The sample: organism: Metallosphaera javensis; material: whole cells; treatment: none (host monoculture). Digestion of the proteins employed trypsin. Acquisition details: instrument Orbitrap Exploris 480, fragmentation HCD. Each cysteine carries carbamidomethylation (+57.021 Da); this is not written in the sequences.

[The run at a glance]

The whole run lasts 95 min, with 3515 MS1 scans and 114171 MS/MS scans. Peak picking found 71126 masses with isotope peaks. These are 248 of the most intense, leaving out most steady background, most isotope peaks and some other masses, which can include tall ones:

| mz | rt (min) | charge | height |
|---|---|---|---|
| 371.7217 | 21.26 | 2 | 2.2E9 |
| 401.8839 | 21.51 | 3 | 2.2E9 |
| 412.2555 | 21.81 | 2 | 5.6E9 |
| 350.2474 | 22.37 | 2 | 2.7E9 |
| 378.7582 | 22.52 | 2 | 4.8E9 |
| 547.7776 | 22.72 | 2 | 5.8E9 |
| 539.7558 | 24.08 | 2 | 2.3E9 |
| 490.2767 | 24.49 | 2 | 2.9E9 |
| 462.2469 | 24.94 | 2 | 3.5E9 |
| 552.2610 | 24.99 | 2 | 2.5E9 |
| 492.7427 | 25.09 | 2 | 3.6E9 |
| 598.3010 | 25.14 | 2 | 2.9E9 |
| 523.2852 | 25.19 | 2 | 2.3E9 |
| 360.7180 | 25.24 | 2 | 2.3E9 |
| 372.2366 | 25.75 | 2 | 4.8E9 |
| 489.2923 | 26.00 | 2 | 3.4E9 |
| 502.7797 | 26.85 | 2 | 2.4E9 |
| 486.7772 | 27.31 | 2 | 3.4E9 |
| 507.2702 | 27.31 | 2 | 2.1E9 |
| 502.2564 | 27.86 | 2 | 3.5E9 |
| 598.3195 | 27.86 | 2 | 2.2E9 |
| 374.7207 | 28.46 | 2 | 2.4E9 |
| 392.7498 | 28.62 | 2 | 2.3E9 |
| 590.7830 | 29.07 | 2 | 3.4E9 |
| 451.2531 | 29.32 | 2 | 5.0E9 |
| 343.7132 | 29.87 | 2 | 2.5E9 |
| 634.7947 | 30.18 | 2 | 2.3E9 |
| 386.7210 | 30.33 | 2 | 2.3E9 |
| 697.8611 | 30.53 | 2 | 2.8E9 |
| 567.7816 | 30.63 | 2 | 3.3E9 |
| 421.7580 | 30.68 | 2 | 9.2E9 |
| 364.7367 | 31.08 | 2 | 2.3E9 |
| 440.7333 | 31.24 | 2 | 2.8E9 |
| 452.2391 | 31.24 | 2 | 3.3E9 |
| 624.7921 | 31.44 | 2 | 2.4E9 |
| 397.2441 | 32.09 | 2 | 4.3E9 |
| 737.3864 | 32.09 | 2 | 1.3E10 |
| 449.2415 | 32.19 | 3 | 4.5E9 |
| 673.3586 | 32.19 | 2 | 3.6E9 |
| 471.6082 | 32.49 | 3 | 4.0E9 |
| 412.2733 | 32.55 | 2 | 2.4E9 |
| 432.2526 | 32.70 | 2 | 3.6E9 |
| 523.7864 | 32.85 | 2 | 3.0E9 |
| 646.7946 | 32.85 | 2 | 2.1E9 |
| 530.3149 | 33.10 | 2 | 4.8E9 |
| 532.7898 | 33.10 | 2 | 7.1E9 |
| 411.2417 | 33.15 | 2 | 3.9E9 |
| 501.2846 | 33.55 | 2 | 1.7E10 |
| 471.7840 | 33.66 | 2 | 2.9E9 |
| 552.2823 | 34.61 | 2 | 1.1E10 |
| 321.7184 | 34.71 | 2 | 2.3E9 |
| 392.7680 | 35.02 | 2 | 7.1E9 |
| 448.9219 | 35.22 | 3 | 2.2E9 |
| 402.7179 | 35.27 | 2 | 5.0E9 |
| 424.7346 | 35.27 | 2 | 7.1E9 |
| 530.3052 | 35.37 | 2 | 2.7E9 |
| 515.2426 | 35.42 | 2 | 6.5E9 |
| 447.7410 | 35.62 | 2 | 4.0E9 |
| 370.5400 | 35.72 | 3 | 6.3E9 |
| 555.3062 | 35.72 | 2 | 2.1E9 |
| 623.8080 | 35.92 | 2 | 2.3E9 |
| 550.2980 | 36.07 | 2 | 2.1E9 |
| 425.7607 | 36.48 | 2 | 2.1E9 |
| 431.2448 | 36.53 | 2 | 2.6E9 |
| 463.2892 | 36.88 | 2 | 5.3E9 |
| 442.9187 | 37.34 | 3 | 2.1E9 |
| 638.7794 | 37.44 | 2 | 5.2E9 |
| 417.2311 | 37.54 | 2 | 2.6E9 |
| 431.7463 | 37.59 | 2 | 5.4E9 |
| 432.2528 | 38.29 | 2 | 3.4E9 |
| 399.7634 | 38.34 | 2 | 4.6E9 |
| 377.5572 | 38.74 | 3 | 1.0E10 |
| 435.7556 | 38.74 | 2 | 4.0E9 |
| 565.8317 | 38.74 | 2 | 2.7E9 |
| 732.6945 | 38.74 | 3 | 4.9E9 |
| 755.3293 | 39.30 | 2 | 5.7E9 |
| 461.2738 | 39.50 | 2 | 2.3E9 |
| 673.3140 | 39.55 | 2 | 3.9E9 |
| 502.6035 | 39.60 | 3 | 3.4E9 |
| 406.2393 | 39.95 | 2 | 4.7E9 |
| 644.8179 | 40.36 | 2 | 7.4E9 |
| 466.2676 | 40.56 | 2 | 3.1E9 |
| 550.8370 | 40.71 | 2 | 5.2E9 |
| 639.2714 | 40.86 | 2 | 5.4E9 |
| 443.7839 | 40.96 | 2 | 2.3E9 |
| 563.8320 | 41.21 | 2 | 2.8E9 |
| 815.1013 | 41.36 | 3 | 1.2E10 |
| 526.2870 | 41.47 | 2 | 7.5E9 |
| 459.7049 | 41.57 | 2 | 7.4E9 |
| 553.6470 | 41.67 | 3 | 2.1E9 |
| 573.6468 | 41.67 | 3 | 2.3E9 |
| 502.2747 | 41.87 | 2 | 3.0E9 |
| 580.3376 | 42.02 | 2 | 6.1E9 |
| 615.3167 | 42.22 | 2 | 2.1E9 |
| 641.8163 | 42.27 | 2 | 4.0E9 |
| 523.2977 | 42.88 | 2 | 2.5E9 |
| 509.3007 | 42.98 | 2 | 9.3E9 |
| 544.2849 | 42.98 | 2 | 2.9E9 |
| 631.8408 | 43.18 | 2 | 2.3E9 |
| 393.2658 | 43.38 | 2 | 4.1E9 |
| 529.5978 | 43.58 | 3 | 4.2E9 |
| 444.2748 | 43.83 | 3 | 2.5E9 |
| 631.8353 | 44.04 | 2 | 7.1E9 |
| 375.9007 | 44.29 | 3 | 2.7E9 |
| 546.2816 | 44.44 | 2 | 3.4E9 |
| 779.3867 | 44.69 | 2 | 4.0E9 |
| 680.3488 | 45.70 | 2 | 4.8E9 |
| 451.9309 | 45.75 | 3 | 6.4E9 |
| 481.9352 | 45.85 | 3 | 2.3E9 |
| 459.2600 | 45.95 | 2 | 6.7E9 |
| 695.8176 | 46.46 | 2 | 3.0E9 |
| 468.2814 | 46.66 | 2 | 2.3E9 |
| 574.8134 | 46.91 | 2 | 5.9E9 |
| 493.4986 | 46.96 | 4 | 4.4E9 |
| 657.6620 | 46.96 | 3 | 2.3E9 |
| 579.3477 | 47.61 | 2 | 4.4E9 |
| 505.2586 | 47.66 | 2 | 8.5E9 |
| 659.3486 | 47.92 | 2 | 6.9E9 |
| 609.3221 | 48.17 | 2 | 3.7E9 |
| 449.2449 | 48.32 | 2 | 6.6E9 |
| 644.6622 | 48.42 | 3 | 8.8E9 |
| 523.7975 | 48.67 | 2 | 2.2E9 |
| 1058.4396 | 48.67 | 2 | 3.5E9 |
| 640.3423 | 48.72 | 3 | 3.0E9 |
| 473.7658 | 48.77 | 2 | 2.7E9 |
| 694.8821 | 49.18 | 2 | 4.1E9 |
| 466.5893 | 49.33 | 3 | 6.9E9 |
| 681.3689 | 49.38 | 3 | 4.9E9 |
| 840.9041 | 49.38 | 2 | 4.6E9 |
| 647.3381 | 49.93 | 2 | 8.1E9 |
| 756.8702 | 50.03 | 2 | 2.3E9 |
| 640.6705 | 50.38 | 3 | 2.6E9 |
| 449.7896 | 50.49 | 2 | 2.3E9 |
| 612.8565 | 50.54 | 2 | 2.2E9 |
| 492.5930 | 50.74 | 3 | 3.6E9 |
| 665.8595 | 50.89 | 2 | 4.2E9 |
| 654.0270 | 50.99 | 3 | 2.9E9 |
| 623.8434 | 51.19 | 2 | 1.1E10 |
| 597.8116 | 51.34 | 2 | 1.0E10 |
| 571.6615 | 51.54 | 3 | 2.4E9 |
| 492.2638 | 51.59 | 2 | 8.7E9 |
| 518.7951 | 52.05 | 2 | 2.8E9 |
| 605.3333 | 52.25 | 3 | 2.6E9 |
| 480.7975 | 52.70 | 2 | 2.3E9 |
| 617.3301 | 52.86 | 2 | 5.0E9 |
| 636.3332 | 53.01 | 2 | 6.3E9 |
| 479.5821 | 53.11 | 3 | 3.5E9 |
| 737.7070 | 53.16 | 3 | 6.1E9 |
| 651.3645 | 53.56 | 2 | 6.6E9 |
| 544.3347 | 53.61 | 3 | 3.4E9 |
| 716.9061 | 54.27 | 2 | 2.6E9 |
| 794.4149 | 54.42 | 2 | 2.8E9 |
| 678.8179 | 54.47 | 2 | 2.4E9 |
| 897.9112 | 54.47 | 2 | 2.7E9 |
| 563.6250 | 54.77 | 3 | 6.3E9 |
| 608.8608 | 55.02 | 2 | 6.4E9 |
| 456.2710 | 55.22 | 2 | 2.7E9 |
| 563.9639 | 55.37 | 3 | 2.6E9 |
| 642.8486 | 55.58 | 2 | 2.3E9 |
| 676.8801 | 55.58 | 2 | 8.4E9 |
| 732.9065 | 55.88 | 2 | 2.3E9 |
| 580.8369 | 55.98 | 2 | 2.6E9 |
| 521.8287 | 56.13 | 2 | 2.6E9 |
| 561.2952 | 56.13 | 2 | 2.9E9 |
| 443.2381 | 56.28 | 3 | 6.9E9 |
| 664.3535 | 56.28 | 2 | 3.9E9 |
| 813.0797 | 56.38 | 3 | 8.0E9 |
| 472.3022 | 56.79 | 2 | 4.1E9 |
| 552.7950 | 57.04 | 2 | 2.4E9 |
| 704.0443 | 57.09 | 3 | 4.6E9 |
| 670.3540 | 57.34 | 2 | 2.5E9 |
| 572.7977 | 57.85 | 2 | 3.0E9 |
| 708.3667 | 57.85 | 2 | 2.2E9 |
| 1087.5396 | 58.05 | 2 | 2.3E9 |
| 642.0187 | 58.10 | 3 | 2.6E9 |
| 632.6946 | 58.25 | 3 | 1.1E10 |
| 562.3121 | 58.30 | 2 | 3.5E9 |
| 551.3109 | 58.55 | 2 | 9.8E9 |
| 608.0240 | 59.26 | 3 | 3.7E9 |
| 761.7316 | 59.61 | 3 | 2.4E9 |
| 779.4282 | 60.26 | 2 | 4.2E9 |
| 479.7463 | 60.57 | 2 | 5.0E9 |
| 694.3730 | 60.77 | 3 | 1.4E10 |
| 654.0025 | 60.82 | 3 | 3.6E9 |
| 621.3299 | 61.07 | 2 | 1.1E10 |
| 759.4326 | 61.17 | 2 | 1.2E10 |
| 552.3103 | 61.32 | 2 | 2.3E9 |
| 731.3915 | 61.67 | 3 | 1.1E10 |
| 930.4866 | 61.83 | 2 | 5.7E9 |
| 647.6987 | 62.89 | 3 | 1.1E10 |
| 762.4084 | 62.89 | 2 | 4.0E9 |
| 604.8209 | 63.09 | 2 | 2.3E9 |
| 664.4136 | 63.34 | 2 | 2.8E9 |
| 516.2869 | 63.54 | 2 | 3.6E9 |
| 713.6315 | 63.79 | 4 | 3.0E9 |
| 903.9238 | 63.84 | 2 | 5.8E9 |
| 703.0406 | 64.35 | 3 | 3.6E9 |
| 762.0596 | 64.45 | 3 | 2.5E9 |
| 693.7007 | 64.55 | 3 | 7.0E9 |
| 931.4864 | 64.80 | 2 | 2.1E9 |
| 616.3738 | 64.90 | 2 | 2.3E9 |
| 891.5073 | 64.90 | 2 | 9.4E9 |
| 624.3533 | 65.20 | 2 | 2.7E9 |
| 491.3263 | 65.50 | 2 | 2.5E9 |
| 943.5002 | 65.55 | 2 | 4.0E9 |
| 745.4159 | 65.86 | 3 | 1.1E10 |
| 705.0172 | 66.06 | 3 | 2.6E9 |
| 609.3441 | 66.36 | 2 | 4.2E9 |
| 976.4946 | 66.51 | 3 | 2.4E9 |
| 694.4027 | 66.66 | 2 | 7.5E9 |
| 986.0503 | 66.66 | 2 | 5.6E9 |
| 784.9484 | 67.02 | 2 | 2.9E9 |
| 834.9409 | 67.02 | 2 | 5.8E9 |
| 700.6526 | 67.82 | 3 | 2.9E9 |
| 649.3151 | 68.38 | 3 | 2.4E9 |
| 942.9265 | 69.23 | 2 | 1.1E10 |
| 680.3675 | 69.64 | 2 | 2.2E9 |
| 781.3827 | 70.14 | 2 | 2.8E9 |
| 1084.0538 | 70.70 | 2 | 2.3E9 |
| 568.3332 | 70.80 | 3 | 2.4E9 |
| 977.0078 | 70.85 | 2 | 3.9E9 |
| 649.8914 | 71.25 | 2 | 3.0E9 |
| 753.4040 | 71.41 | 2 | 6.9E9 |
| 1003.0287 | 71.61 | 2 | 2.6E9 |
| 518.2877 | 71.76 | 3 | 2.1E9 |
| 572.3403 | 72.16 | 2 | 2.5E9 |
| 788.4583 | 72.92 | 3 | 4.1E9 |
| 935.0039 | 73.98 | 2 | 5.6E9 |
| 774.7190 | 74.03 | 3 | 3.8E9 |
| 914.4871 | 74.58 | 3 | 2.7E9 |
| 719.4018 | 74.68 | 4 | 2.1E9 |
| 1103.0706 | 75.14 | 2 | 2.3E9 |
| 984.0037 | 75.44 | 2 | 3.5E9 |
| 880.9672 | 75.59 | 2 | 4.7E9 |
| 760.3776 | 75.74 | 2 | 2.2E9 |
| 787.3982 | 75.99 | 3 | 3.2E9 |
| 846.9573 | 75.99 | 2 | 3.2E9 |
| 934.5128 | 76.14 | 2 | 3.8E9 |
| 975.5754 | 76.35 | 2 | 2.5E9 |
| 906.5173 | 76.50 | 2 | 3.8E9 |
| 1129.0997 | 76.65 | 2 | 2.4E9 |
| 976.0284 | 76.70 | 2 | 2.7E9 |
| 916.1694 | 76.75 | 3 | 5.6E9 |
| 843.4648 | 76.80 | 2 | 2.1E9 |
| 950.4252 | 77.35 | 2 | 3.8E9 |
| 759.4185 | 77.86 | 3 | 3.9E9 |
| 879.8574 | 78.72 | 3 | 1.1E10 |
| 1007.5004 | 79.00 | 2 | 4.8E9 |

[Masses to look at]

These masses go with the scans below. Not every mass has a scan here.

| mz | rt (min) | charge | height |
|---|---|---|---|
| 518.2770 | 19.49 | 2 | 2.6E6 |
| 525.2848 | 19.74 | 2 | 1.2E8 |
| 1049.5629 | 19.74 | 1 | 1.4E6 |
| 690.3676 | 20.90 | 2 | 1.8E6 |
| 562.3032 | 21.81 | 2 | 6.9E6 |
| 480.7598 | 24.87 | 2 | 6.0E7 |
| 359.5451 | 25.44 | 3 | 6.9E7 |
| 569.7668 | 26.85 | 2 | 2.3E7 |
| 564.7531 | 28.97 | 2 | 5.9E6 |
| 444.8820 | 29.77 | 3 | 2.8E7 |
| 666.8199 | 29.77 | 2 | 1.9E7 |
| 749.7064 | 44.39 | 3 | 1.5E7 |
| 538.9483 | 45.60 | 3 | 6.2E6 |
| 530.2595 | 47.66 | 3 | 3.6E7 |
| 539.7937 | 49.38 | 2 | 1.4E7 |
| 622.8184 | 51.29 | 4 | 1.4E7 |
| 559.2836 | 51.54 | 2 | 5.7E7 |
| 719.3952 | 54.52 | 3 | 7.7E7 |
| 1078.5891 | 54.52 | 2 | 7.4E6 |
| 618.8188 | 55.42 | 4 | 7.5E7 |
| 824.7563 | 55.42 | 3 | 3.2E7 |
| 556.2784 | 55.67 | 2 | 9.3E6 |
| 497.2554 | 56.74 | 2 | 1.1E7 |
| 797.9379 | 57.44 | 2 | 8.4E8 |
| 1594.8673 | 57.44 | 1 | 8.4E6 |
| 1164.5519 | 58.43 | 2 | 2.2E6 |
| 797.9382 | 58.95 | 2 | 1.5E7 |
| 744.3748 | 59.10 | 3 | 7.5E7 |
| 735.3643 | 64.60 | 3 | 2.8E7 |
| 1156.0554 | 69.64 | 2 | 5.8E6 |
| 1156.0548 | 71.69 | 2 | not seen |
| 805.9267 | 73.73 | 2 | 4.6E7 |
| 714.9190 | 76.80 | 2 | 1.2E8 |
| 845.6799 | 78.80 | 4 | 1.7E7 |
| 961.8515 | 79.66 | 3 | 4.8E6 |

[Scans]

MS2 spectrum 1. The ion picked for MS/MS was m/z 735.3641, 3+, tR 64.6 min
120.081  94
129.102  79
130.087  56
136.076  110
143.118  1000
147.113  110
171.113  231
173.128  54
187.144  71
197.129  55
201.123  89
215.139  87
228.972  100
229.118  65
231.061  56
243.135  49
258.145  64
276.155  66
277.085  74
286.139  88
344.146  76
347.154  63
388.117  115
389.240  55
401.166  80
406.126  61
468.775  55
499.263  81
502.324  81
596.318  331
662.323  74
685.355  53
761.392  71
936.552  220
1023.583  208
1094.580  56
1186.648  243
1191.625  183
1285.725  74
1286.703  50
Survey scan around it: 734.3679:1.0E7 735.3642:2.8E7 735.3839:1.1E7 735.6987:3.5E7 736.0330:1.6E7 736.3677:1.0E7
Peak assignments: no ion series assigned
Candidates, best first: no peptide assigned

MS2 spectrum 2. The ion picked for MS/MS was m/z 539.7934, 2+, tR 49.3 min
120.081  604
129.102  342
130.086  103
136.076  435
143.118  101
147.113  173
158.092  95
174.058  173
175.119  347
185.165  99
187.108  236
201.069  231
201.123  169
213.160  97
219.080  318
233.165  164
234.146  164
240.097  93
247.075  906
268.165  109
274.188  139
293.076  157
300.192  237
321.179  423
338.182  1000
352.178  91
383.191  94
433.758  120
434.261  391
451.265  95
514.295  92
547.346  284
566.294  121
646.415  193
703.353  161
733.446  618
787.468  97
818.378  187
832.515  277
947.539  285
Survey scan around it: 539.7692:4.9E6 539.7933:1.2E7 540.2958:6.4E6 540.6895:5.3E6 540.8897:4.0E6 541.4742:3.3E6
Peak assignments: b2 (247.08), y7 (733.45), y3 (321.18), y4 (434.26), y1-H2O (129.10), a2 (219.08), y9 (947.54), y5 (547.35), y8 (832.52), internal SVI (300.19), internal VS (187.11), y6 (646.42), y1 (147.11), internal IS (201.12), y2 (234.15), y1-NH3 (130.09), internal VI-CO (185.17), internal VI (213.16)
Candidates, best first:
#1 MDVSVIISSK [99%]

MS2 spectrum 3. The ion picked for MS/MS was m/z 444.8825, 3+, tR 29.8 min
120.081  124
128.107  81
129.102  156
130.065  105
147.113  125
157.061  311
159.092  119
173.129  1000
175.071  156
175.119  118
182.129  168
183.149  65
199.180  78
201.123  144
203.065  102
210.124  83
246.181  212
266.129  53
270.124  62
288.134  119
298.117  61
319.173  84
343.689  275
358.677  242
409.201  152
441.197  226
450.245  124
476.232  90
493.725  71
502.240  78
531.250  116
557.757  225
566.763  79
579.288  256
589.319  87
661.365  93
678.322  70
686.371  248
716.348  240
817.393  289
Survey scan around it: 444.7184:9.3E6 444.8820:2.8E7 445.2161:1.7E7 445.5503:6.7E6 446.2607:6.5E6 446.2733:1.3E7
Peak assignments: no ion series assigned
Candidates, best first: unassigned

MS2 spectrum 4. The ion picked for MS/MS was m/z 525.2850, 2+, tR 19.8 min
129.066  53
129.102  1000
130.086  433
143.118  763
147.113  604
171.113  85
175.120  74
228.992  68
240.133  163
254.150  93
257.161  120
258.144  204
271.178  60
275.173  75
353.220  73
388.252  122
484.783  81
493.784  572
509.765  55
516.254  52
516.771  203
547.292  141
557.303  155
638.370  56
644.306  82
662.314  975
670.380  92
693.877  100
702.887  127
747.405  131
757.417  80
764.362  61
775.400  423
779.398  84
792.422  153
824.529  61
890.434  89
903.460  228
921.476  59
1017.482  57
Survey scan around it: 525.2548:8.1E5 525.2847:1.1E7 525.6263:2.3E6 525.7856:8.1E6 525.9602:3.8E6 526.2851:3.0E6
Peak assignments: y1-H2O (129.10), b5 (662.31), y1 (147.11), y1-NH3 (130.09), b6 (775.40), b7 (903.46), y2-NH3 (258.14), p-NH3 2+ (516.77), b4 (547.29), a6 (747.41), y3 (388.25), y2-H2O (257.16), b2-NH3 (254.15), y7-NH3 (890.43), y6 (779.40), b5-H2O (644.31), y2 (275.17), b2 (271.18)
Candidates, best first:
#1 K[+14.0157]QFEDLQK [90%]

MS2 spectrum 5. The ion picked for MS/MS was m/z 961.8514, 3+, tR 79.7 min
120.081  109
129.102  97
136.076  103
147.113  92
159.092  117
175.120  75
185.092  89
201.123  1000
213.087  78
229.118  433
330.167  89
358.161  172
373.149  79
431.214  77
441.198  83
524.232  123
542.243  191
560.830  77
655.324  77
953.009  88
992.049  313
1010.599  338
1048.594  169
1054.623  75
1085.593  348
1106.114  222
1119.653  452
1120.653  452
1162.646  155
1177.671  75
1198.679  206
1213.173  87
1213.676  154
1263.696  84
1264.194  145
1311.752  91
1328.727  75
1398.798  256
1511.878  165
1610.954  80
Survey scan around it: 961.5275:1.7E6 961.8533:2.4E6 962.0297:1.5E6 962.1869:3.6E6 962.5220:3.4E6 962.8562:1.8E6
Peak assignments: a2 (201.12), b2 (229.12), y9 (1085.59), y17 2+ (992.05), y12 (1398.80), y19 2+ (1106.11), y10 (1198.68), b5-H2O (542.24), b3 (358.16), y18 2+ (1048.59), y13 (1511.88), y20 2+ (1162.65), y21 2+ 13C (1213.68), y22 2+ 13C (1264.19), imm(W) (159.09), y1-H2O (129.10), y1 (147.11), y11 (1311.75), a3 (330.17), y21 2+ (1213.17), y22 2+ (1263.70), b4-H2O (441.20), y14 (1610.95), internal GWE (373.15), internal TTLD (431.21), b6-H2O (655.32)
Candidates, best first:
#1 DIETTLDIGWEVLSILPERELTNVK [99%]

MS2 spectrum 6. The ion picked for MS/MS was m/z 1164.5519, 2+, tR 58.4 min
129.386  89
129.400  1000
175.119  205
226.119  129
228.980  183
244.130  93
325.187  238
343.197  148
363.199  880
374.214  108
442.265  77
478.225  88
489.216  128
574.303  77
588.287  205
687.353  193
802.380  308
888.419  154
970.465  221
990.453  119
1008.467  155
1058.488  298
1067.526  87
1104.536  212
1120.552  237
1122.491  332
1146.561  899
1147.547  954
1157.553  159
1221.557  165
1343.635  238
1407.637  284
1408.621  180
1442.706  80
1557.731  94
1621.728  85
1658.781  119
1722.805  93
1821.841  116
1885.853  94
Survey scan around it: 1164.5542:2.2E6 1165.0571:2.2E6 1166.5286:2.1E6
Peak assignments: y10 (1122.49), y10-CH4SO (1058.49), y12 (1407.64), b4-H2O (325.19), y12-CH4SO (1343.64), y1 (175.12), y11 (1221.56), y11-CH4SO (1157.55), y8 (888.42), b4 (343.20), b3-H2O (226.12), y15-CH4SO (1658.78), y16-CH4SO (1821.84), y3 (374.21), y16 (1885.85), y14-CH4SO (1557.73), b3 (244.13), y15 (1722.81), y14 (1621.73), y13-CH4SO (1442.71), y5 (574.30), b5 (442.27)
Candidates, best first:
#1 GVSVVYTDVWVSM[+15.9949]GQEAEAQR as its M+1 isotope [99%]

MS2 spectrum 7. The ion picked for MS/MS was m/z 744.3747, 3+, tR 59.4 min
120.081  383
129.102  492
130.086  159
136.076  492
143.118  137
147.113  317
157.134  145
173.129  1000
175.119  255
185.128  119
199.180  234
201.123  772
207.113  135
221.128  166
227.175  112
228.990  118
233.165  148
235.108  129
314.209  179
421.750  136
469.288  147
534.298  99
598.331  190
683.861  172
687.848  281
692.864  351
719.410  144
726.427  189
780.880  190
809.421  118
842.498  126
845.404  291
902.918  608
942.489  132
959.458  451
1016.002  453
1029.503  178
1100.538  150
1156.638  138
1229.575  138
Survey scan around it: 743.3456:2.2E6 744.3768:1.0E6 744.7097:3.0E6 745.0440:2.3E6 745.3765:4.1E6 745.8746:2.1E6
Peak assignments: a2 (173.13), b2 (201.12), y16 2+ (902.92), y18 2+ (1016.00), y17 2+ (959.46), y15 2+ (845.40), y12 2+ (687.85), y1 (175.12), internal LL-CO (199.18), y14 2+ (780.88), b3 (314.21), internal QALR (469.29), internal AL-CO (157.13), y7 2+ (421.75), y7 (842.50), internal AL (185.13), internal LL (227.18)
Candidates, best first:
#1 TVLLDEADNMTADAQQALRR [90%]

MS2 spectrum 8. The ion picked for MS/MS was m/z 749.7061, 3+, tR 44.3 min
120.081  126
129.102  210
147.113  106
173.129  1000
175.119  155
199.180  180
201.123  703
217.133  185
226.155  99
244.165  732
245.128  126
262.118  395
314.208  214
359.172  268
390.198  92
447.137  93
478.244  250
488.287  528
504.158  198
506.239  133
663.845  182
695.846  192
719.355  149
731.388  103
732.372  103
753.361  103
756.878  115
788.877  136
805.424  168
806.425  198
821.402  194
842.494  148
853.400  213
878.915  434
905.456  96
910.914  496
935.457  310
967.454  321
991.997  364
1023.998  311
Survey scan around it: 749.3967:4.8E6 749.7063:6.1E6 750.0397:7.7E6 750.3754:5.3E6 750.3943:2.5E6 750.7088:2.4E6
Against scan 7, this peptide measures about 15.99 Da heavier. Recurring here: scan 7's b2, b3, y1 and y7. Moved by the same mass, divided by the ion's charge: that scan's y12 2+ to 695.85, y14 2+ to 788.88, y15 2+ to 853.40, y16 2+ to 910.91, y17 2+ to 967.45.
Peak assignments: a2 (173.13), b2 (201.12), y16 2+ (910.91), y16-CH4SO 2+ (878.92), y18-CH4SO 2+ (992.00), y17 2+ (967.45), y18 2+ (1024.00), y17-CH4SO 2+ (935.46), b3 (314.21), y15 2+ (853.40), y15-CH4SO 2+ (821.40), y12 2+ (695.85), y12-CH4SO 2+ (663.85), y1 (175.12), y7 (842.49), y14 2+ (788.88), y14-CH4SO 2+ (756.88), y13 2+ (753.36)
Candidates, best first:
#1 TVLLDEADNM[+15.9949]TADAQQALRR [90%]

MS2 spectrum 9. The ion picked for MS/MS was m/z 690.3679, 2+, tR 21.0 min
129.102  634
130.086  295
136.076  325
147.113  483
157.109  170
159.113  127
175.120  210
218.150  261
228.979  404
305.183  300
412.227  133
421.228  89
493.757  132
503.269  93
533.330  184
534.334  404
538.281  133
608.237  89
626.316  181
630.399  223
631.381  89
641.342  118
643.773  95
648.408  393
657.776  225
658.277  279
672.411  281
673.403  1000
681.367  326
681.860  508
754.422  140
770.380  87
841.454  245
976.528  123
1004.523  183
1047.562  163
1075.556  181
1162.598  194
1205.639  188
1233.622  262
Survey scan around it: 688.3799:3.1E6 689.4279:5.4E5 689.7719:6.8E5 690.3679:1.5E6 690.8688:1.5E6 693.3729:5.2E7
Peak assignments: y1-H2O (129.10), p-NH3 2+ (681.86), y1 (147.11), p-H2O 2+ (681.37), imm(Y) (136.08), y3 (305.18), y1-NH3 (130.09), b12 (1233.62), y2 (218.15), b8 (841.45), b11 (1162.60), b9 (1004.52), y6 (626.32), b10 (1075.56), a10 (1047.56), b7 (754.42), b4 (412.23), b10 2+ (538.28), b9-H2O 2+ (493.76), a9 (976.53), b6 (641.34), b8 2+ (421.23)
Candidates, best first:
#1 RPASTQLSYASAK [99%]

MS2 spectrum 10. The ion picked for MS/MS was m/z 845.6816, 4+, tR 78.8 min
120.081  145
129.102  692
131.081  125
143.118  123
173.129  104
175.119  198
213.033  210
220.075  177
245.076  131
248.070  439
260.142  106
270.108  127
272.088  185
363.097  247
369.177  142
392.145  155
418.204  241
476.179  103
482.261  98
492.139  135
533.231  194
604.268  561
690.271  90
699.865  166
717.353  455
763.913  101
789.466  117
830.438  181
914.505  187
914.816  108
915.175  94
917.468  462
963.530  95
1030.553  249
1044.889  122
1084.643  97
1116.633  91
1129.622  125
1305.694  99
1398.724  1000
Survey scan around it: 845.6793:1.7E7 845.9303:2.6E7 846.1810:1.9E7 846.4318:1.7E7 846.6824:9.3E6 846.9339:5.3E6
Peak assignments: no ion series assigned
Candidates, best first: no peptide assigned

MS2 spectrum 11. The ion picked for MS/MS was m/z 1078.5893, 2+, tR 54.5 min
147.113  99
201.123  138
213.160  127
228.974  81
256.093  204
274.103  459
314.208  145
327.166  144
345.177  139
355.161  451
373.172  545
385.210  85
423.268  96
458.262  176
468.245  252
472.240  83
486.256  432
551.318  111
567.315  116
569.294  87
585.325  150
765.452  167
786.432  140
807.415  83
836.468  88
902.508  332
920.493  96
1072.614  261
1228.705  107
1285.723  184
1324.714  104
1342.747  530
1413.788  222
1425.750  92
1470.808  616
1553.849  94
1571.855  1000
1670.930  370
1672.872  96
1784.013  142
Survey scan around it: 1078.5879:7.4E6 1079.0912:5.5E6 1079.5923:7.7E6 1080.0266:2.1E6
Peak assignments: y16 (1571.86), y15 (1470.81), b4 (373.17), y13 (1342.75), b3 (274.10), b4-H2O (355.16), b5 (486.26), y17 (1670.93), y7 (902.51), y9 (1072.61), b5-H2O (468.25), y14 (1413.79), b3-H2O (256.09), y12 (1285.72), a5 (458.26), y6 (765.45), b6 (585.33), internal TVL (314.21), y18 (1784.01), y16 2+ (786.43), a4 (345.18), internal TV (201.12), internal VL (213.16), b6-H2O (567.32), y4 (551.32), y11 (1228.71), y1 (147.11), y16-H2O (1553.85)
Candidates, best first:
#1 GDTVLVTGAGGGVGIHTIQYLK [99%]

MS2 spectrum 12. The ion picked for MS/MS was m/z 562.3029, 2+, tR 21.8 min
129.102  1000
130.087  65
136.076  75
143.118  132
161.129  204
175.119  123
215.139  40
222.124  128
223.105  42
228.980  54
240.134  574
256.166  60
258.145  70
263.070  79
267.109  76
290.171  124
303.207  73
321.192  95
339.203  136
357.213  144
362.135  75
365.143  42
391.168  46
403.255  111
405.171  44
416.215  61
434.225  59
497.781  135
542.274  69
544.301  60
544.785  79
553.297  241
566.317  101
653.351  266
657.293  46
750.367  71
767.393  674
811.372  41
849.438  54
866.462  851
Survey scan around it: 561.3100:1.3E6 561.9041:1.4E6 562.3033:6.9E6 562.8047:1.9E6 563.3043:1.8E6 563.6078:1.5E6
Peak assignments: y7 (866.46), y6 (767.39), b2-H2O (240.13), y5 (653.35), p-H2O 2+ (553.30), y1 (161.13), b3 (357.21), b3-H2O (339.20), y8 2+ (497.78), y1-H2O (143.12), y2 (290.17), y3 (403.26), y4 (566.32), imm(Y) (136.08), y6-NH3 (750.37), b2 (258.15), y7-NH3 (849.44), internal NSY (365.14)
Candidates, best first:
#1 EKVNSYLEK[+14.0157] [45%]
#2 EKVNSYLE[+14.0157]K [45%]
Localization is not certain.

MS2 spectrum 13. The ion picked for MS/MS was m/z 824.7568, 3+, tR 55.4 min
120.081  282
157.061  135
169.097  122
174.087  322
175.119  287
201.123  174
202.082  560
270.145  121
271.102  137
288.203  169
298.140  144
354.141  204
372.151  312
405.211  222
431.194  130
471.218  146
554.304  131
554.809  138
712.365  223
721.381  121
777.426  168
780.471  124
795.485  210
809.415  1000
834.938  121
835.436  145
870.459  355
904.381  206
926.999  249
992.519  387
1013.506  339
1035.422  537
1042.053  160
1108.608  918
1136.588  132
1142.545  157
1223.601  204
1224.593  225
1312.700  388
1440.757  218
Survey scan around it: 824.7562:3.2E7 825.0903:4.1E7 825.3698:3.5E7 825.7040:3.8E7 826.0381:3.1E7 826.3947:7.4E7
Peak assignments: y9 (1108.61), b2 (202.08), y11 (1312.70), y17 2+ (992.52), y15 2+ (870.46), a2 (174.09), b4-H2O (372.15), y1 (175.12), imm(F) (120.08), y16 2+ (927.00), y12-NH3 2+ (712.37), y12 (1440.76), y6 (795.49), internal TV (201.12), y2 (288.20), y13 2+ (777.43), y18 2+ (1042.05), b11-H2O (1142.55), b5-H2O (471.22), y14 2+ 13C (835.44), y9 2+ (554.81), b3-H2O (271.10), y4 (554.30), internal MIAD (431.19), y14 2+ (834.94)
Candidates, best first:
#1 NSSTVMIADIQGFPTDKLHEIR [99%]

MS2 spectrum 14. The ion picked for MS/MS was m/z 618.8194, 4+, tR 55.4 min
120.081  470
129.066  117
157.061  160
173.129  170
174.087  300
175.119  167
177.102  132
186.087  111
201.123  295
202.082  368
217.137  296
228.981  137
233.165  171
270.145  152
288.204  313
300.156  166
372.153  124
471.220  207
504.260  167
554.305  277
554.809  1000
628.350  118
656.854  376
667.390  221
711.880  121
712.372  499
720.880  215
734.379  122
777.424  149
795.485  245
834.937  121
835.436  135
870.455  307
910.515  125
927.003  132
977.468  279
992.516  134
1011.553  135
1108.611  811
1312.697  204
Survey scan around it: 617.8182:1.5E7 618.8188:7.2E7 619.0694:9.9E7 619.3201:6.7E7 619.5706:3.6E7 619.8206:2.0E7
Same neutral mass as scan 13, at another charge and at about the same time. Recurring here: that scan's y9, y9 2+, y11, y13 2+, y14 2+, y15 2+, y16 2+ and y17 2+.
Peak assignments: y9 2+ (554.81), y9 (1108.61), y12-NH3 2+ (712.37), imm(F) (120.08), y11 2+ (656.85), b2 (202.08), y2 (288.20), y15 2+ (870.46), a2 (174.09), internal TV (201.12), y4 (554.31), y6 (795.49), y5 (667.39), y12 2+ (720.88), b5-H2O (471.22), y11 (1312.70), internal TV-CO (173.13), y1 (175.12), internal IAD (300.16), y13 2+ (777.42), y14 2+ 13C (835.44), y8 (1011.55), y17 2+ (992.52), y16 2+ (927.00), y7 (910.52), b4-H2O (372.15), y12-H2O 2+ (711.88), y14 2+ (834.94), y10 2+ (628.35), internal QG (186.09)
Candidates, best first:
#1 NSSTVMIADIQGFPTDKLHEIR [99%]

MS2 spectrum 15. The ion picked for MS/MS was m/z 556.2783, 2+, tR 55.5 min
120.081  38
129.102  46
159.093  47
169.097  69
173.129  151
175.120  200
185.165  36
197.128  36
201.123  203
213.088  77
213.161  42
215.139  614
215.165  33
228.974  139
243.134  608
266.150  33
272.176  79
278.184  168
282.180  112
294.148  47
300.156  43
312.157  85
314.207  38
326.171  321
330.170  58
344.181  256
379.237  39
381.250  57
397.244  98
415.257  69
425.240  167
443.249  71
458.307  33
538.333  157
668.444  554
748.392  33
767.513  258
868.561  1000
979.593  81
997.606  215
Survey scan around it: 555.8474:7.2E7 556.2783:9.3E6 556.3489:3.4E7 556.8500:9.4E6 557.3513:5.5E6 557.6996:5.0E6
Peak assignments: no ion series assigned
Candidates, best first: not identified

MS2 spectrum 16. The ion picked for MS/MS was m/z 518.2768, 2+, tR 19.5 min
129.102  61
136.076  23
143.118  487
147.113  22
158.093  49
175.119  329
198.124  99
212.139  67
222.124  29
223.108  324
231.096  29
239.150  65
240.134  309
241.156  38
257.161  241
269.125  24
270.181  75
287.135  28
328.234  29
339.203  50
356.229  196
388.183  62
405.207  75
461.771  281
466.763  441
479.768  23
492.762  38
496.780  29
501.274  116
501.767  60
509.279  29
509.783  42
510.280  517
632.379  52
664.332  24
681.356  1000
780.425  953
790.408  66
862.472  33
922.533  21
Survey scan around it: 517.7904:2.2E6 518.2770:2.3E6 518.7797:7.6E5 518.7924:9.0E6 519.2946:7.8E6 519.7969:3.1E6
Peak assignments: b2-NH3 (240.13), b2 (257.16), b2-H2O (239.15), y1-H2O (129.10), p-H2O 2+ (509.28), y1 (147.11)
Candidates, best first:
#1 KQFEDLQK [90%]

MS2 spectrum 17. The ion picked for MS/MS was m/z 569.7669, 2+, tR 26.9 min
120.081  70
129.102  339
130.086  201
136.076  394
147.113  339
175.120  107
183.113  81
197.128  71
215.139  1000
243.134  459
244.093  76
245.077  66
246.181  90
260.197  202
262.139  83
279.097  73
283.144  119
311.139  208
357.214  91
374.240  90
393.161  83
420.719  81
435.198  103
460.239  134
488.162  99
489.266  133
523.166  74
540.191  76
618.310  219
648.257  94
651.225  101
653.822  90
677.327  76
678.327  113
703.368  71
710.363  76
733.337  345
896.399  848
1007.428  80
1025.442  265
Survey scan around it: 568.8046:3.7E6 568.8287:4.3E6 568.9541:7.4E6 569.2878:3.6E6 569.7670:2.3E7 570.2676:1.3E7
Peak assignments: a2 (215.14), y7 (896.40), b2 (243.13), imm(Y) (136.08), y6 (733.34), y1-H2O (129.10), y1 (147.11), y8 (1025.44), y5 (618.31), y1-NH3 (130.09), y4 (489.27), internal DEDQ (488.16), y3-NH3 (357.21), y3 (374.24), y2 (246.18), y8-H2O (1007.43), internal DQ (244.09), internal YDED (523.17), internal YD (279.10), internal DE (245.08)
Candidates, best first:
#1 LEYDEDQVK [99%]

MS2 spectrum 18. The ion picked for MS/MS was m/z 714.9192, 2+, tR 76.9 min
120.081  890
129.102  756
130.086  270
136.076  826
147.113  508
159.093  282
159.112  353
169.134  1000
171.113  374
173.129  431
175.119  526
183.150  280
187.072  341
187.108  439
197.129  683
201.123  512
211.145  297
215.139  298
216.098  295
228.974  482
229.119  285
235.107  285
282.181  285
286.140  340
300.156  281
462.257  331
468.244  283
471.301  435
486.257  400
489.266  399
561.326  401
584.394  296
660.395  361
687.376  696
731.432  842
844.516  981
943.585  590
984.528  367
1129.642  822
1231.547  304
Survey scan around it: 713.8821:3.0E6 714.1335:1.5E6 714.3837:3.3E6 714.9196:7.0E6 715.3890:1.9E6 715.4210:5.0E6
Peak assignments: y7 (731.43), y1-H2O (129.10), b2 (201.12), y1 (147.11), a2 (173.13), y5 (561.33), y6 (660.40), y4 (462.26), y1-NH3 (130.09)
Candidates, best first:
#1 VTLGEVVAVVESVK [90%]

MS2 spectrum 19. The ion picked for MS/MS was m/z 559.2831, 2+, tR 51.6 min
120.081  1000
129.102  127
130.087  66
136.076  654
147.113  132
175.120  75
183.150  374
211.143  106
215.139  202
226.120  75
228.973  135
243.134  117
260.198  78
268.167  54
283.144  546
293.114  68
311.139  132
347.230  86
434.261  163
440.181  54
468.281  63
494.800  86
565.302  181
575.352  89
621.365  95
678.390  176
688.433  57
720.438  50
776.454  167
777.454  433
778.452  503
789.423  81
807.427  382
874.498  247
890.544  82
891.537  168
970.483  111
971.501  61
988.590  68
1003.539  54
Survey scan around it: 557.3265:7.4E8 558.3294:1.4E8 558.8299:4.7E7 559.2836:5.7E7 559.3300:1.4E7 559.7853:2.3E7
Peak assignments: imm(F) (120.08), imm(Y) (136.08), a2 (283.14), y7 (807.43), internal EI-CO (215.14), y5 (565.30), y6 (678.39), y4 (434.26), b2 (311.14), y1 (147.11), y1-H2O (129.10), internal EI (243.13), y8 (970.48), y3 (347.23), y7-H2O (789.42), y2 (260.20), internal YE (293.11), y1-NH3 (130.09), b3 (440.18)
Candidates, best first:
#1 FYEIMSSLK [99%]

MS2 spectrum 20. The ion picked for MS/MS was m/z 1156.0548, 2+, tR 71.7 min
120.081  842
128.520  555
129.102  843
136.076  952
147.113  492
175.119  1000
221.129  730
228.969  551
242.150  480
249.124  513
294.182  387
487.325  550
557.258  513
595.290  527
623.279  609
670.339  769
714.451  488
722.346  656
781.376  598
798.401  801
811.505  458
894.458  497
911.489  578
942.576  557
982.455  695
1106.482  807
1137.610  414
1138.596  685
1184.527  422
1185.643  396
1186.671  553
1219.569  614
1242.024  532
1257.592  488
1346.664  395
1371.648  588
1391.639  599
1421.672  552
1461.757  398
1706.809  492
Peak assignments: y1 (175.12), imm(Y) (136.08), a2 (129.10), y10 (1106.48), y12 (1391.64), y5-NH3 (557.26), y15 (1706.81)
Candidates, best first:
#1 GVSVVYTDVWVSMGQEAEAQR [60%]

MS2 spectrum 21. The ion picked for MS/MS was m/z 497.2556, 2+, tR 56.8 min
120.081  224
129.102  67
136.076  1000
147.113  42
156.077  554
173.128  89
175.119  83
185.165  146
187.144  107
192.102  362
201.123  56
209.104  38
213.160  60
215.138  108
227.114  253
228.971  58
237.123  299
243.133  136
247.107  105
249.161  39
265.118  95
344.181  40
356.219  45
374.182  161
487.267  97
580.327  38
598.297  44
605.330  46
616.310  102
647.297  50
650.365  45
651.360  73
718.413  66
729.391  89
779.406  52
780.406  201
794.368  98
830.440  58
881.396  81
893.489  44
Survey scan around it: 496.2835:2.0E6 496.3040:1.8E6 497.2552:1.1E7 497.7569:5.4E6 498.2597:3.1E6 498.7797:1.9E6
Peak assignments: imm(Y) (136.08), y1 (156.08), a2 (237.12), y2 (227.11), imm(F) (120.08), y3 (374.18), internal LE (243.13), internal TL (215.14), internal TL-CO (187.14), b2-H2O (247.11), y5 (616.31), y4 (487.27), b2 (265.12), y6 (729.39), y7 (830.44), internal LEI (356.22), y5-H2O (598.30), internal TLE (344.18), y2-H2O (209.10)
Candidates, best first:
#1 YTLEIFAH [99%]

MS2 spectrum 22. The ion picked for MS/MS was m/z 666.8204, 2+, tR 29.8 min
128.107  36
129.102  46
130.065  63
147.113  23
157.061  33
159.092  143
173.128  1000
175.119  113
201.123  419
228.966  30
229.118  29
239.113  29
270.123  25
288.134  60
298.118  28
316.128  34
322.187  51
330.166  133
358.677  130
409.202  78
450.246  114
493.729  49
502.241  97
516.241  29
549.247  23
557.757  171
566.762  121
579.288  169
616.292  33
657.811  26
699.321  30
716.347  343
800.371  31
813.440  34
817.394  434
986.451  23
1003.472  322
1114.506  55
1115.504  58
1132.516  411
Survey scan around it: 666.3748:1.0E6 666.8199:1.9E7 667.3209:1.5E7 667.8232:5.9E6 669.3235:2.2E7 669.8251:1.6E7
Peak assignments: no ion series assigned
Candidates, best first: no peptide assigned

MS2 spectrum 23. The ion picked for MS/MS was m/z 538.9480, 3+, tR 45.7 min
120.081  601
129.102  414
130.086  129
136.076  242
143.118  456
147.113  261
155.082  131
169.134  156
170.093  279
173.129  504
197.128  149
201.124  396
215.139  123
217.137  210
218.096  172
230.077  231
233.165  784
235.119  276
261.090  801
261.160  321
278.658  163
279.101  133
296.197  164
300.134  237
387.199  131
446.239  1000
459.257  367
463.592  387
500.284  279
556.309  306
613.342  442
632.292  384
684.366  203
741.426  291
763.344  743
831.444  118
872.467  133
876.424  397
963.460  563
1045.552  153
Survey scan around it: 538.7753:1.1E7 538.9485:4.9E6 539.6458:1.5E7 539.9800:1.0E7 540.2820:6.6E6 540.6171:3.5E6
Peak assignments: y7 2+ (446.24), a2 (143.12), y1-H2O (129.10), y1 (147.11), imm(Y) (136.08), y9 (1045.55), y1-NH3 (130.09)
Candidates, best first:
#1 AVDNVAPGSYILHMK [60%]
Likely also present: RTEILQMLLM[+15.9949]KPK, 3+, precursor 539.65. Ions: b3 (387.20), b4 (500.28), b6 (741.43), b7 (872.47)

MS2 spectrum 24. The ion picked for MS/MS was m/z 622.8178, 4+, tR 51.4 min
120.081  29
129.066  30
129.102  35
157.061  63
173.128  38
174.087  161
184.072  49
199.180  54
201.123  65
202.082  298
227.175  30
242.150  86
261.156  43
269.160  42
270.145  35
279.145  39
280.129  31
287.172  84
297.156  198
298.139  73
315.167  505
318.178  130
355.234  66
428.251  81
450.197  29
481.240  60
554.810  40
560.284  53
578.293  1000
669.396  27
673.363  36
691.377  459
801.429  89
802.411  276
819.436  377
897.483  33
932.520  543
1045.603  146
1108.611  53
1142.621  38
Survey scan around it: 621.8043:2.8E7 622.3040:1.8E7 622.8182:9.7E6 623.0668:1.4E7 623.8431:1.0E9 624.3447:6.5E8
Against scan 13, this peptide measures about 15.99 Da heavier. The peaks in common include that scan's b2, y9 and y9 2+.
Peak assignments: b2 (202.08), a2 (174.09), y9 (1108.61), b2-H2O (184.07), y9 2+ (554.81), imm(F) (120.08)
Candidates, best first:
#1 NSSTVM[+15.9949]IADIQGFPTDKLHEIR [60%]

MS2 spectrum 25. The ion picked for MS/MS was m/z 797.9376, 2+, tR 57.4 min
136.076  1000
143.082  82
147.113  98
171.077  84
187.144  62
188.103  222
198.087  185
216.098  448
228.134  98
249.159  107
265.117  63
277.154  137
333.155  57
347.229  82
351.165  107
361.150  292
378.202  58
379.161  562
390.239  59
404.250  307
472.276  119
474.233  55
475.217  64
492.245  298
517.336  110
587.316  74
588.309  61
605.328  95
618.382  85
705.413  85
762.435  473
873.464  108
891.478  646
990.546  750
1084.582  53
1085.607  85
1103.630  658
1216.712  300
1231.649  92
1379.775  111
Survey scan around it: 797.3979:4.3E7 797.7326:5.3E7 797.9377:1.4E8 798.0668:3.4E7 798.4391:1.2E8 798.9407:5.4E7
Peak assignments: imm(Y) (136.08), y10 (990.55), y11 (1103.63), y9 (891.48), b3 (379.16), y8 (762.44), b2 (216.10), y4 (404.25), y12 (1216.71), b4 (492.25), b3-H2O (361.15), a2 (188.10), b2-H2O (198.09), internal YL (277.15), y13 (1379.78), y5 (517.34), y9-H2O (873.46), internal YL-CO (249.16), a3 (351.17), y1 (147.11), b5 (605.33), y7 (705.41), y6 (618.38), y3 (347.23), b5-H2O (587.32), b4-NH3 (475.22), internal TY (265.12), internal YLL (390.24), internal TYL (378.20), b4-H2O (474.23)
Candidates, best first:
#1 NTYLLVQ[+0.9840]GSTIGSIK [99%]

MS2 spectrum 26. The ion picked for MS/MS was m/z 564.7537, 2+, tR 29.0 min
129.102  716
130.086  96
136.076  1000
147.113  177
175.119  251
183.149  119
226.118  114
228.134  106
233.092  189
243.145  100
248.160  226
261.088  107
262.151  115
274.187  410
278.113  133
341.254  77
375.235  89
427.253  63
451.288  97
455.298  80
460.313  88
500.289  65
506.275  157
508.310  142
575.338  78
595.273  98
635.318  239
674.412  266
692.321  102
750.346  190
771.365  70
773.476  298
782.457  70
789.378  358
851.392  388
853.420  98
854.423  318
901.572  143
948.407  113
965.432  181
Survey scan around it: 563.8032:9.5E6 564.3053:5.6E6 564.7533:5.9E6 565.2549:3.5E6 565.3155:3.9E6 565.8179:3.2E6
Peak assignments: imm(Y) (136.08), y7 (851.39), y1 (175.12), y5 (635.32), y6 (750.35), y8 (965.43), y4 (506.28), b2 (278.11), y2 (262.15), y8-NH3 (948.41), b2-NH3 (261.09), y3 (375.24)
Candidates, best first:
#1 YNTDEMISR [99%]

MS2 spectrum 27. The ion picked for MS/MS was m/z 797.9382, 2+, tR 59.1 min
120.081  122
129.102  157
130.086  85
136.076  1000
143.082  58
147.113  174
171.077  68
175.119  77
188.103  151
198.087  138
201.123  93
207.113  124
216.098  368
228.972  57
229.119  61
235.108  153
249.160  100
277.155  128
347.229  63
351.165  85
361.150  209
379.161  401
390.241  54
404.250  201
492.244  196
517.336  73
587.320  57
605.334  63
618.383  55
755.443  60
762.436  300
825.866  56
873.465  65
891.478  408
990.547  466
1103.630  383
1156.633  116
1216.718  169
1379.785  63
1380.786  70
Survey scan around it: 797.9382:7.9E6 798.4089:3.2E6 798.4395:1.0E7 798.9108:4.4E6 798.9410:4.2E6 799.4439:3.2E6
The same precursor as scan 25, but 2 min later. Shared peaks include scan 25's y5, y6, y8, y9, y10, y11, y12 and y13.
Peak assignments: imm(Y) (136.08), y10 (990.55), y9 (891.48), b3 (379.16), y11 (1103.63), b2 (216.10), y8 (762.44), b3-H2O (361.15), y4 (404.25), b4 (492.24), y1 (147.11), y12 (1216.72), y1-H2O (129.10), a2 (188.10), b2-H2O (198.09), internal YL (277.16), internal YL-CO (249.16), internal SI (201.12), y1-NH3 (130.09), a3 (351.17), y5 (517.34), y13 13C (1380.79), y9-H2O (873.47), y13 (1379.79), y3 (347.23), b5 (605.33), internal VQ[+0.9840] (229.12), b5-H2O (587.32), y6 (618.38), internal YLL (390.24)
Candidates, best first:
#1 NTYLLVQ[+0.9840]GSTIGSIK [99%]

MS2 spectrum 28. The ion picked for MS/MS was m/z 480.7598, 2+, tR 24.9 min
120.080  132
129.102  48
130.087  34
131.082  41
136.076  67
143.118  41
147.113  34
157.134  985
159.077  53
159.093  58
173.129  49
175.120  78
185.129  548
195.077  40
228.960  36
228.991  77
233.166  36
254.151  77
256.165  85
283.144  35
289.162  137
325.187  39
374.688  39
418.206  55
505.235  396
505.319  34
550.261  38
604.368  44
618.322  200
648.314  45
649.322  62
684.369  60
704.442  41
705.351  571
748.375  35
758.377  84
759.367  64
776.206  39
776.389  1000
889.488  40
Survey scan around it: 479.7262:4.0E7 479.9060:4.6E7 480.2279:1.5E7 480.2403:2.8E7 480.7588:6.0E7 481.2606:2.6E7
Peak assignments: y7 (776.39), a2 (157.13), y6 (705.35), b2 (185.13), y4 (505.24), y5 (618.32), y2 (289.16), b3 (256.17), y7-H2O (758.38), y1 (175.12), y7-NH3 (759.37), y3 (418.21), internal AS (159.08), internal AS-CO (131.08), b4-H2O (325.19)
Candidates, best first:
#1 ALASLSENR [99%]

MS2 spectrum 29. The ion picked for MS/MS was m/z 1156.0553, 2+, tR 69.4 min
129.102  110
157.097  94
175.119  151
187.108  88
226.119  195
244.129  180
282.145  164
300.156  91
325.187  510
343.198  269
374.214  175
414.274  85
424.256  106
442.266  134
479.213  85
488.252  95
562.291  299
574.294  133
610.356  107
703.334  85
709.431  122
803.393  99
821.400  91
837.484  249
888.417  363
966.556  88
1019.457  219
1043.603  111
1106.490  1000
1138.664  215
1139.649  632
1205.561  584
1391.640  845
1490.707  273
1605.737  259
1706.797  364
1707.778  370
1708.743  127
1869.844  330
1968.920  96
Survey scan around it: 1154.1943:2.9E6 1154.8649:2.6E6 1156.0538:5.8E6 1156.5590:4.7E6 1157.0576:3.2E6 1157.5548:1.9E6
Peak assignments: y10 (1106.49), y12 (1391.64), y11 (1205.56), b4-H2O (325.19), y15 (1706.80), y8 (888.42), y16 (1869.84), y13 (1490.71), b4 (343.20), y14 (1605.74), y9 (1019.46), b3-H2O (226.12), b3 (244.13), y3 (374.21), y1 (175.12), b5 (442.27), y5 (574.29), a2 (129.10), b5-H2O (424.26), b8-H2O (803.39), y17 (1968.92), b2 (157.10), b8 (821.40), internal VS (187.11), a5 (414.27), internal VYTD (479.21), y6 (703.33)
Candidates, best first:
#1 GVSVVYTDVWVSMGQEAEAQR [99%]

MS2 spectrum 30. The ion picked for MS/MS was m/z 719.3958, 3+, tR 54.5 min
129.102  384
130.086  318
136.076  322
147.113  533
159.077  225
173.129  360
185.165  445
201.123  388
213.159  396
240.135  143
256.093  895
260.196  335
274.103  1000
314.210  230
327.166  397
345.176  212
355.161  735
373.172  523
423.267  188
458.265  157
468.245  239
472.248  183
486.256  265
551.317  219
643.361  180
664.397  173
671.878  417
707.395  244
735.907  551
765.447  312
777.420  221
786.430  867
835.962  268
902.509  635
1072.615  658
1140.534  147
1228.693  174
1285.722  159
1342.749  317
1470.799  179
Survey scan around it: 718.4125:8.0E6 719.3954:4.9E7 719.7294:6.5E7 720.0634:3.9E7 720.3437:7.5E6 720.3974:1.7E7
Same neutral mass as scan 11, in a different charge state and at about the same time. Shared peaks include scan 11's y6, y7, y9, y11, y12, y13, y15 and y16 2+.
Peak assignments: b3 (274.10), b3-H2O (256.09), y16 2+ (786.43), b4-H2O (355.16), y9 (1072.62), y7 (902.51), y15 2+ (735.91), y1 (147.11), b4 (373.17), internal VL-CO (185.17), y13 2+ (671.88), internal VL (213.16), internal TV (201.12), y1-H2O (129.10), internal TV-CO (173.13), y2 (260.20), imm(Y) (136.08), y1-NH3 (130.09), y13 (1342.75), y6 (765.45), y17 2+ (835.96), b5 (486.26), y14 2+ (707.40), b5-H2O (468.25), internal TVL (314.21), internal TG (159.08), y16-H2O 2+ (777.42), y4 (551.32), a4 (345.18), y12 2+ (643.36), y15 (1470.80), y11 (1228.69), y5 (664.40), y12 (1285.72)
Candidates, best first:
#1 GDTVLVTGAGGGVGIHTIQYLK [99%]

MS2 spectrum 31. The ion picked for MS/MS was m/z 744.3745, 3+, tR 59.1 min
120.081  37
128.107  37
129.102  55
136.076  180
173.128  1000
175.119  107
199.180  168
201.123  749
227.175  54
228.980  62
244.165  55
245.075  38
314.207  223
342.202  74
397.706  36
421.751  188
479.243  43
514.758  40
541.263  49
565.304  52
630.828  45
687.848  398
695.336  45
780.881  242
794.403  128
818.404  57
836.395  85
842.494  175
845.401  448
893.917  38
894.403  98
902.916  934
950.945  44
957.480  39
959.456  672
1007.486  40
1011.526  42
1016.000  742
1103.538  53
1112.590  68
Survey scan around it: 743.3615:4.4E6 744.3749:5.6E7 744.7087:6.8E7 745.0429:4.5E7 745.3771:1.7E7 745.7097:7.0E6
The same precursor as scan 7 and at about the same time. The peaks in common include scan 7's y7, y7 2+, y12 2+, y14 2+, y15 2+, y16 2+, y17 2+ and y18 2+.
Peak assignments: a2 (173.13), y16 2+ (902.92), b2 (201.12), y18 2+ (1016.00), y17 2+ (959.46), y15 2+ (845.40), y12 2+ (687.85), y14 2+ (780.88), b3 (314.21), y7 2+ (421.75), y7 (842.49), internal LL-CO (199.18), y1 (175.12), y16-NH3 2+ (894.40), y15-H2O 2+ (836.40), internal LLD (342.20), internal LL (227.18), y10 2+ (565.30), y11 2+ (630.83), y17-NH3 2+ (950.95), y9-NH3 (1011.53), y18-NH3 2+ (1007.49), internal DE (245.08), y16-H2O 2+ (893.92)
Candidates, best first:
#1 TVLLDEADNMTADAQQALRR [99%]

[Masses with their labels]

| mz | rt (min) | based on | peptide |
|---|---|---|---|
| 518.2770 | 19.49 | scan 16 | KQFEDLQK |
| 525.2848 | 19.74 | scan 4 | K[+14.0157]QFEDLQK |
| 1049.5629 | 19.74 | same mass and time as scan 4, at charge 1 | K[+14.0157]QFEDLQK |
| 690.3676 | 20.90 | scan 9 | RPASTQLSYASAK |
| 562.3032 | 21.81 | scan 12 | EKVNSYLEK[+14.0157] (site uncertain) |
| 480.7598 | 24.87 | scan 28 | ALASLSENR |
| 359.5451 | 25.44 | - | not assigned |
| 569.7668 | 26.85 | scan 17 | LEYDEDQVK |
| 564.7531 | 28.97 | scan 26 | YNTDEMISR |
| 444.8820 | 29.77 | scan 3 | not assigned |
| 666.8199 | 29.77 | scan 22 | not assigned |
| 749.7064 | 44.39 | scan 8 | TVLLDEADNM[+15.9949]TADAQQALRR |
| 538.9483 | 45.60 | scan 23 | AVDNVAPGSYILHMK (uncertain) |
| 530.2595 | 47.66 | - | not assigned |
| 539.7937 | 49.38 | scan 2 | MDVSVIISSK |
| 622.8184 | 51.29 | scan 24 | NSSTVM[+15.9949]IADIQGFPTDKLHEIR (uncertain) |
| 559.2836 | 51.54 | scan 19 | FYEIMSSLK |
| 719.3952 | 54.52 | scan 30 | GDTVLVTGAGGGVGIHTIQYLK |
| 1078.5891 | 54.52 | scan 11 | GDTVLVTGAGGGVGIHTIQYLK |
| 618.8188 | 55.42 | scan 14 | NSSTVMIADIQGFPTDKLHEIR |
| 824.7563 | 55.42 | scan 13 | NSSTVMIADIQGFPTDKLHEIR |
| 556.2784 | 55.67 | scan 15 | not assigned |
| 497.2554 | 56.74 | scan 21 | YTLEIFAH |
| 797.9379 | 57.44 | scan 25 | NTYLLVQ[+0.9840]GSTIGSIK |
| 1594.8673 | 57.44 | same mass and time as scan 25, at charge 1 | NTYLLVQ[+0.9840]GSTIGSIK |
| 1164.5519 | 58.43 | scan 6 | GVSVVYTDVWVSM[+15.9949]GQEAEAQR as its M+1 isotope |
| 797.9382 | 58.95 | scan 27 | NTYLLVQ[+0.9840]GSTIGSIK |
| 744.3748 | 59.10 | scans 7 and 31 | TVLLDEADNMTADAQQALRR |
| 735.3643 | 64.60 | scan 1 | not assigned |
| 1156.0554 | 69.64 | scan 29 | GVSVVYTDVWVSMGQEAEAQR |
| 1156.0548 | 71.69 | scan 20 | GVSVVYTDVWVSMGQEAEAQR (uncertain) |
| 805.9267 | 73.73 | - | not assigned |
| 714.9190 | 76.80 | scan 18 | VTLGEVVAVVESVK |
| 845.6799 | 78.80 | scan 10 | not assigned |
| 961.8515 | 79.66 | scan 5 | DIETTLDIGWEVLSILPERELTNVK |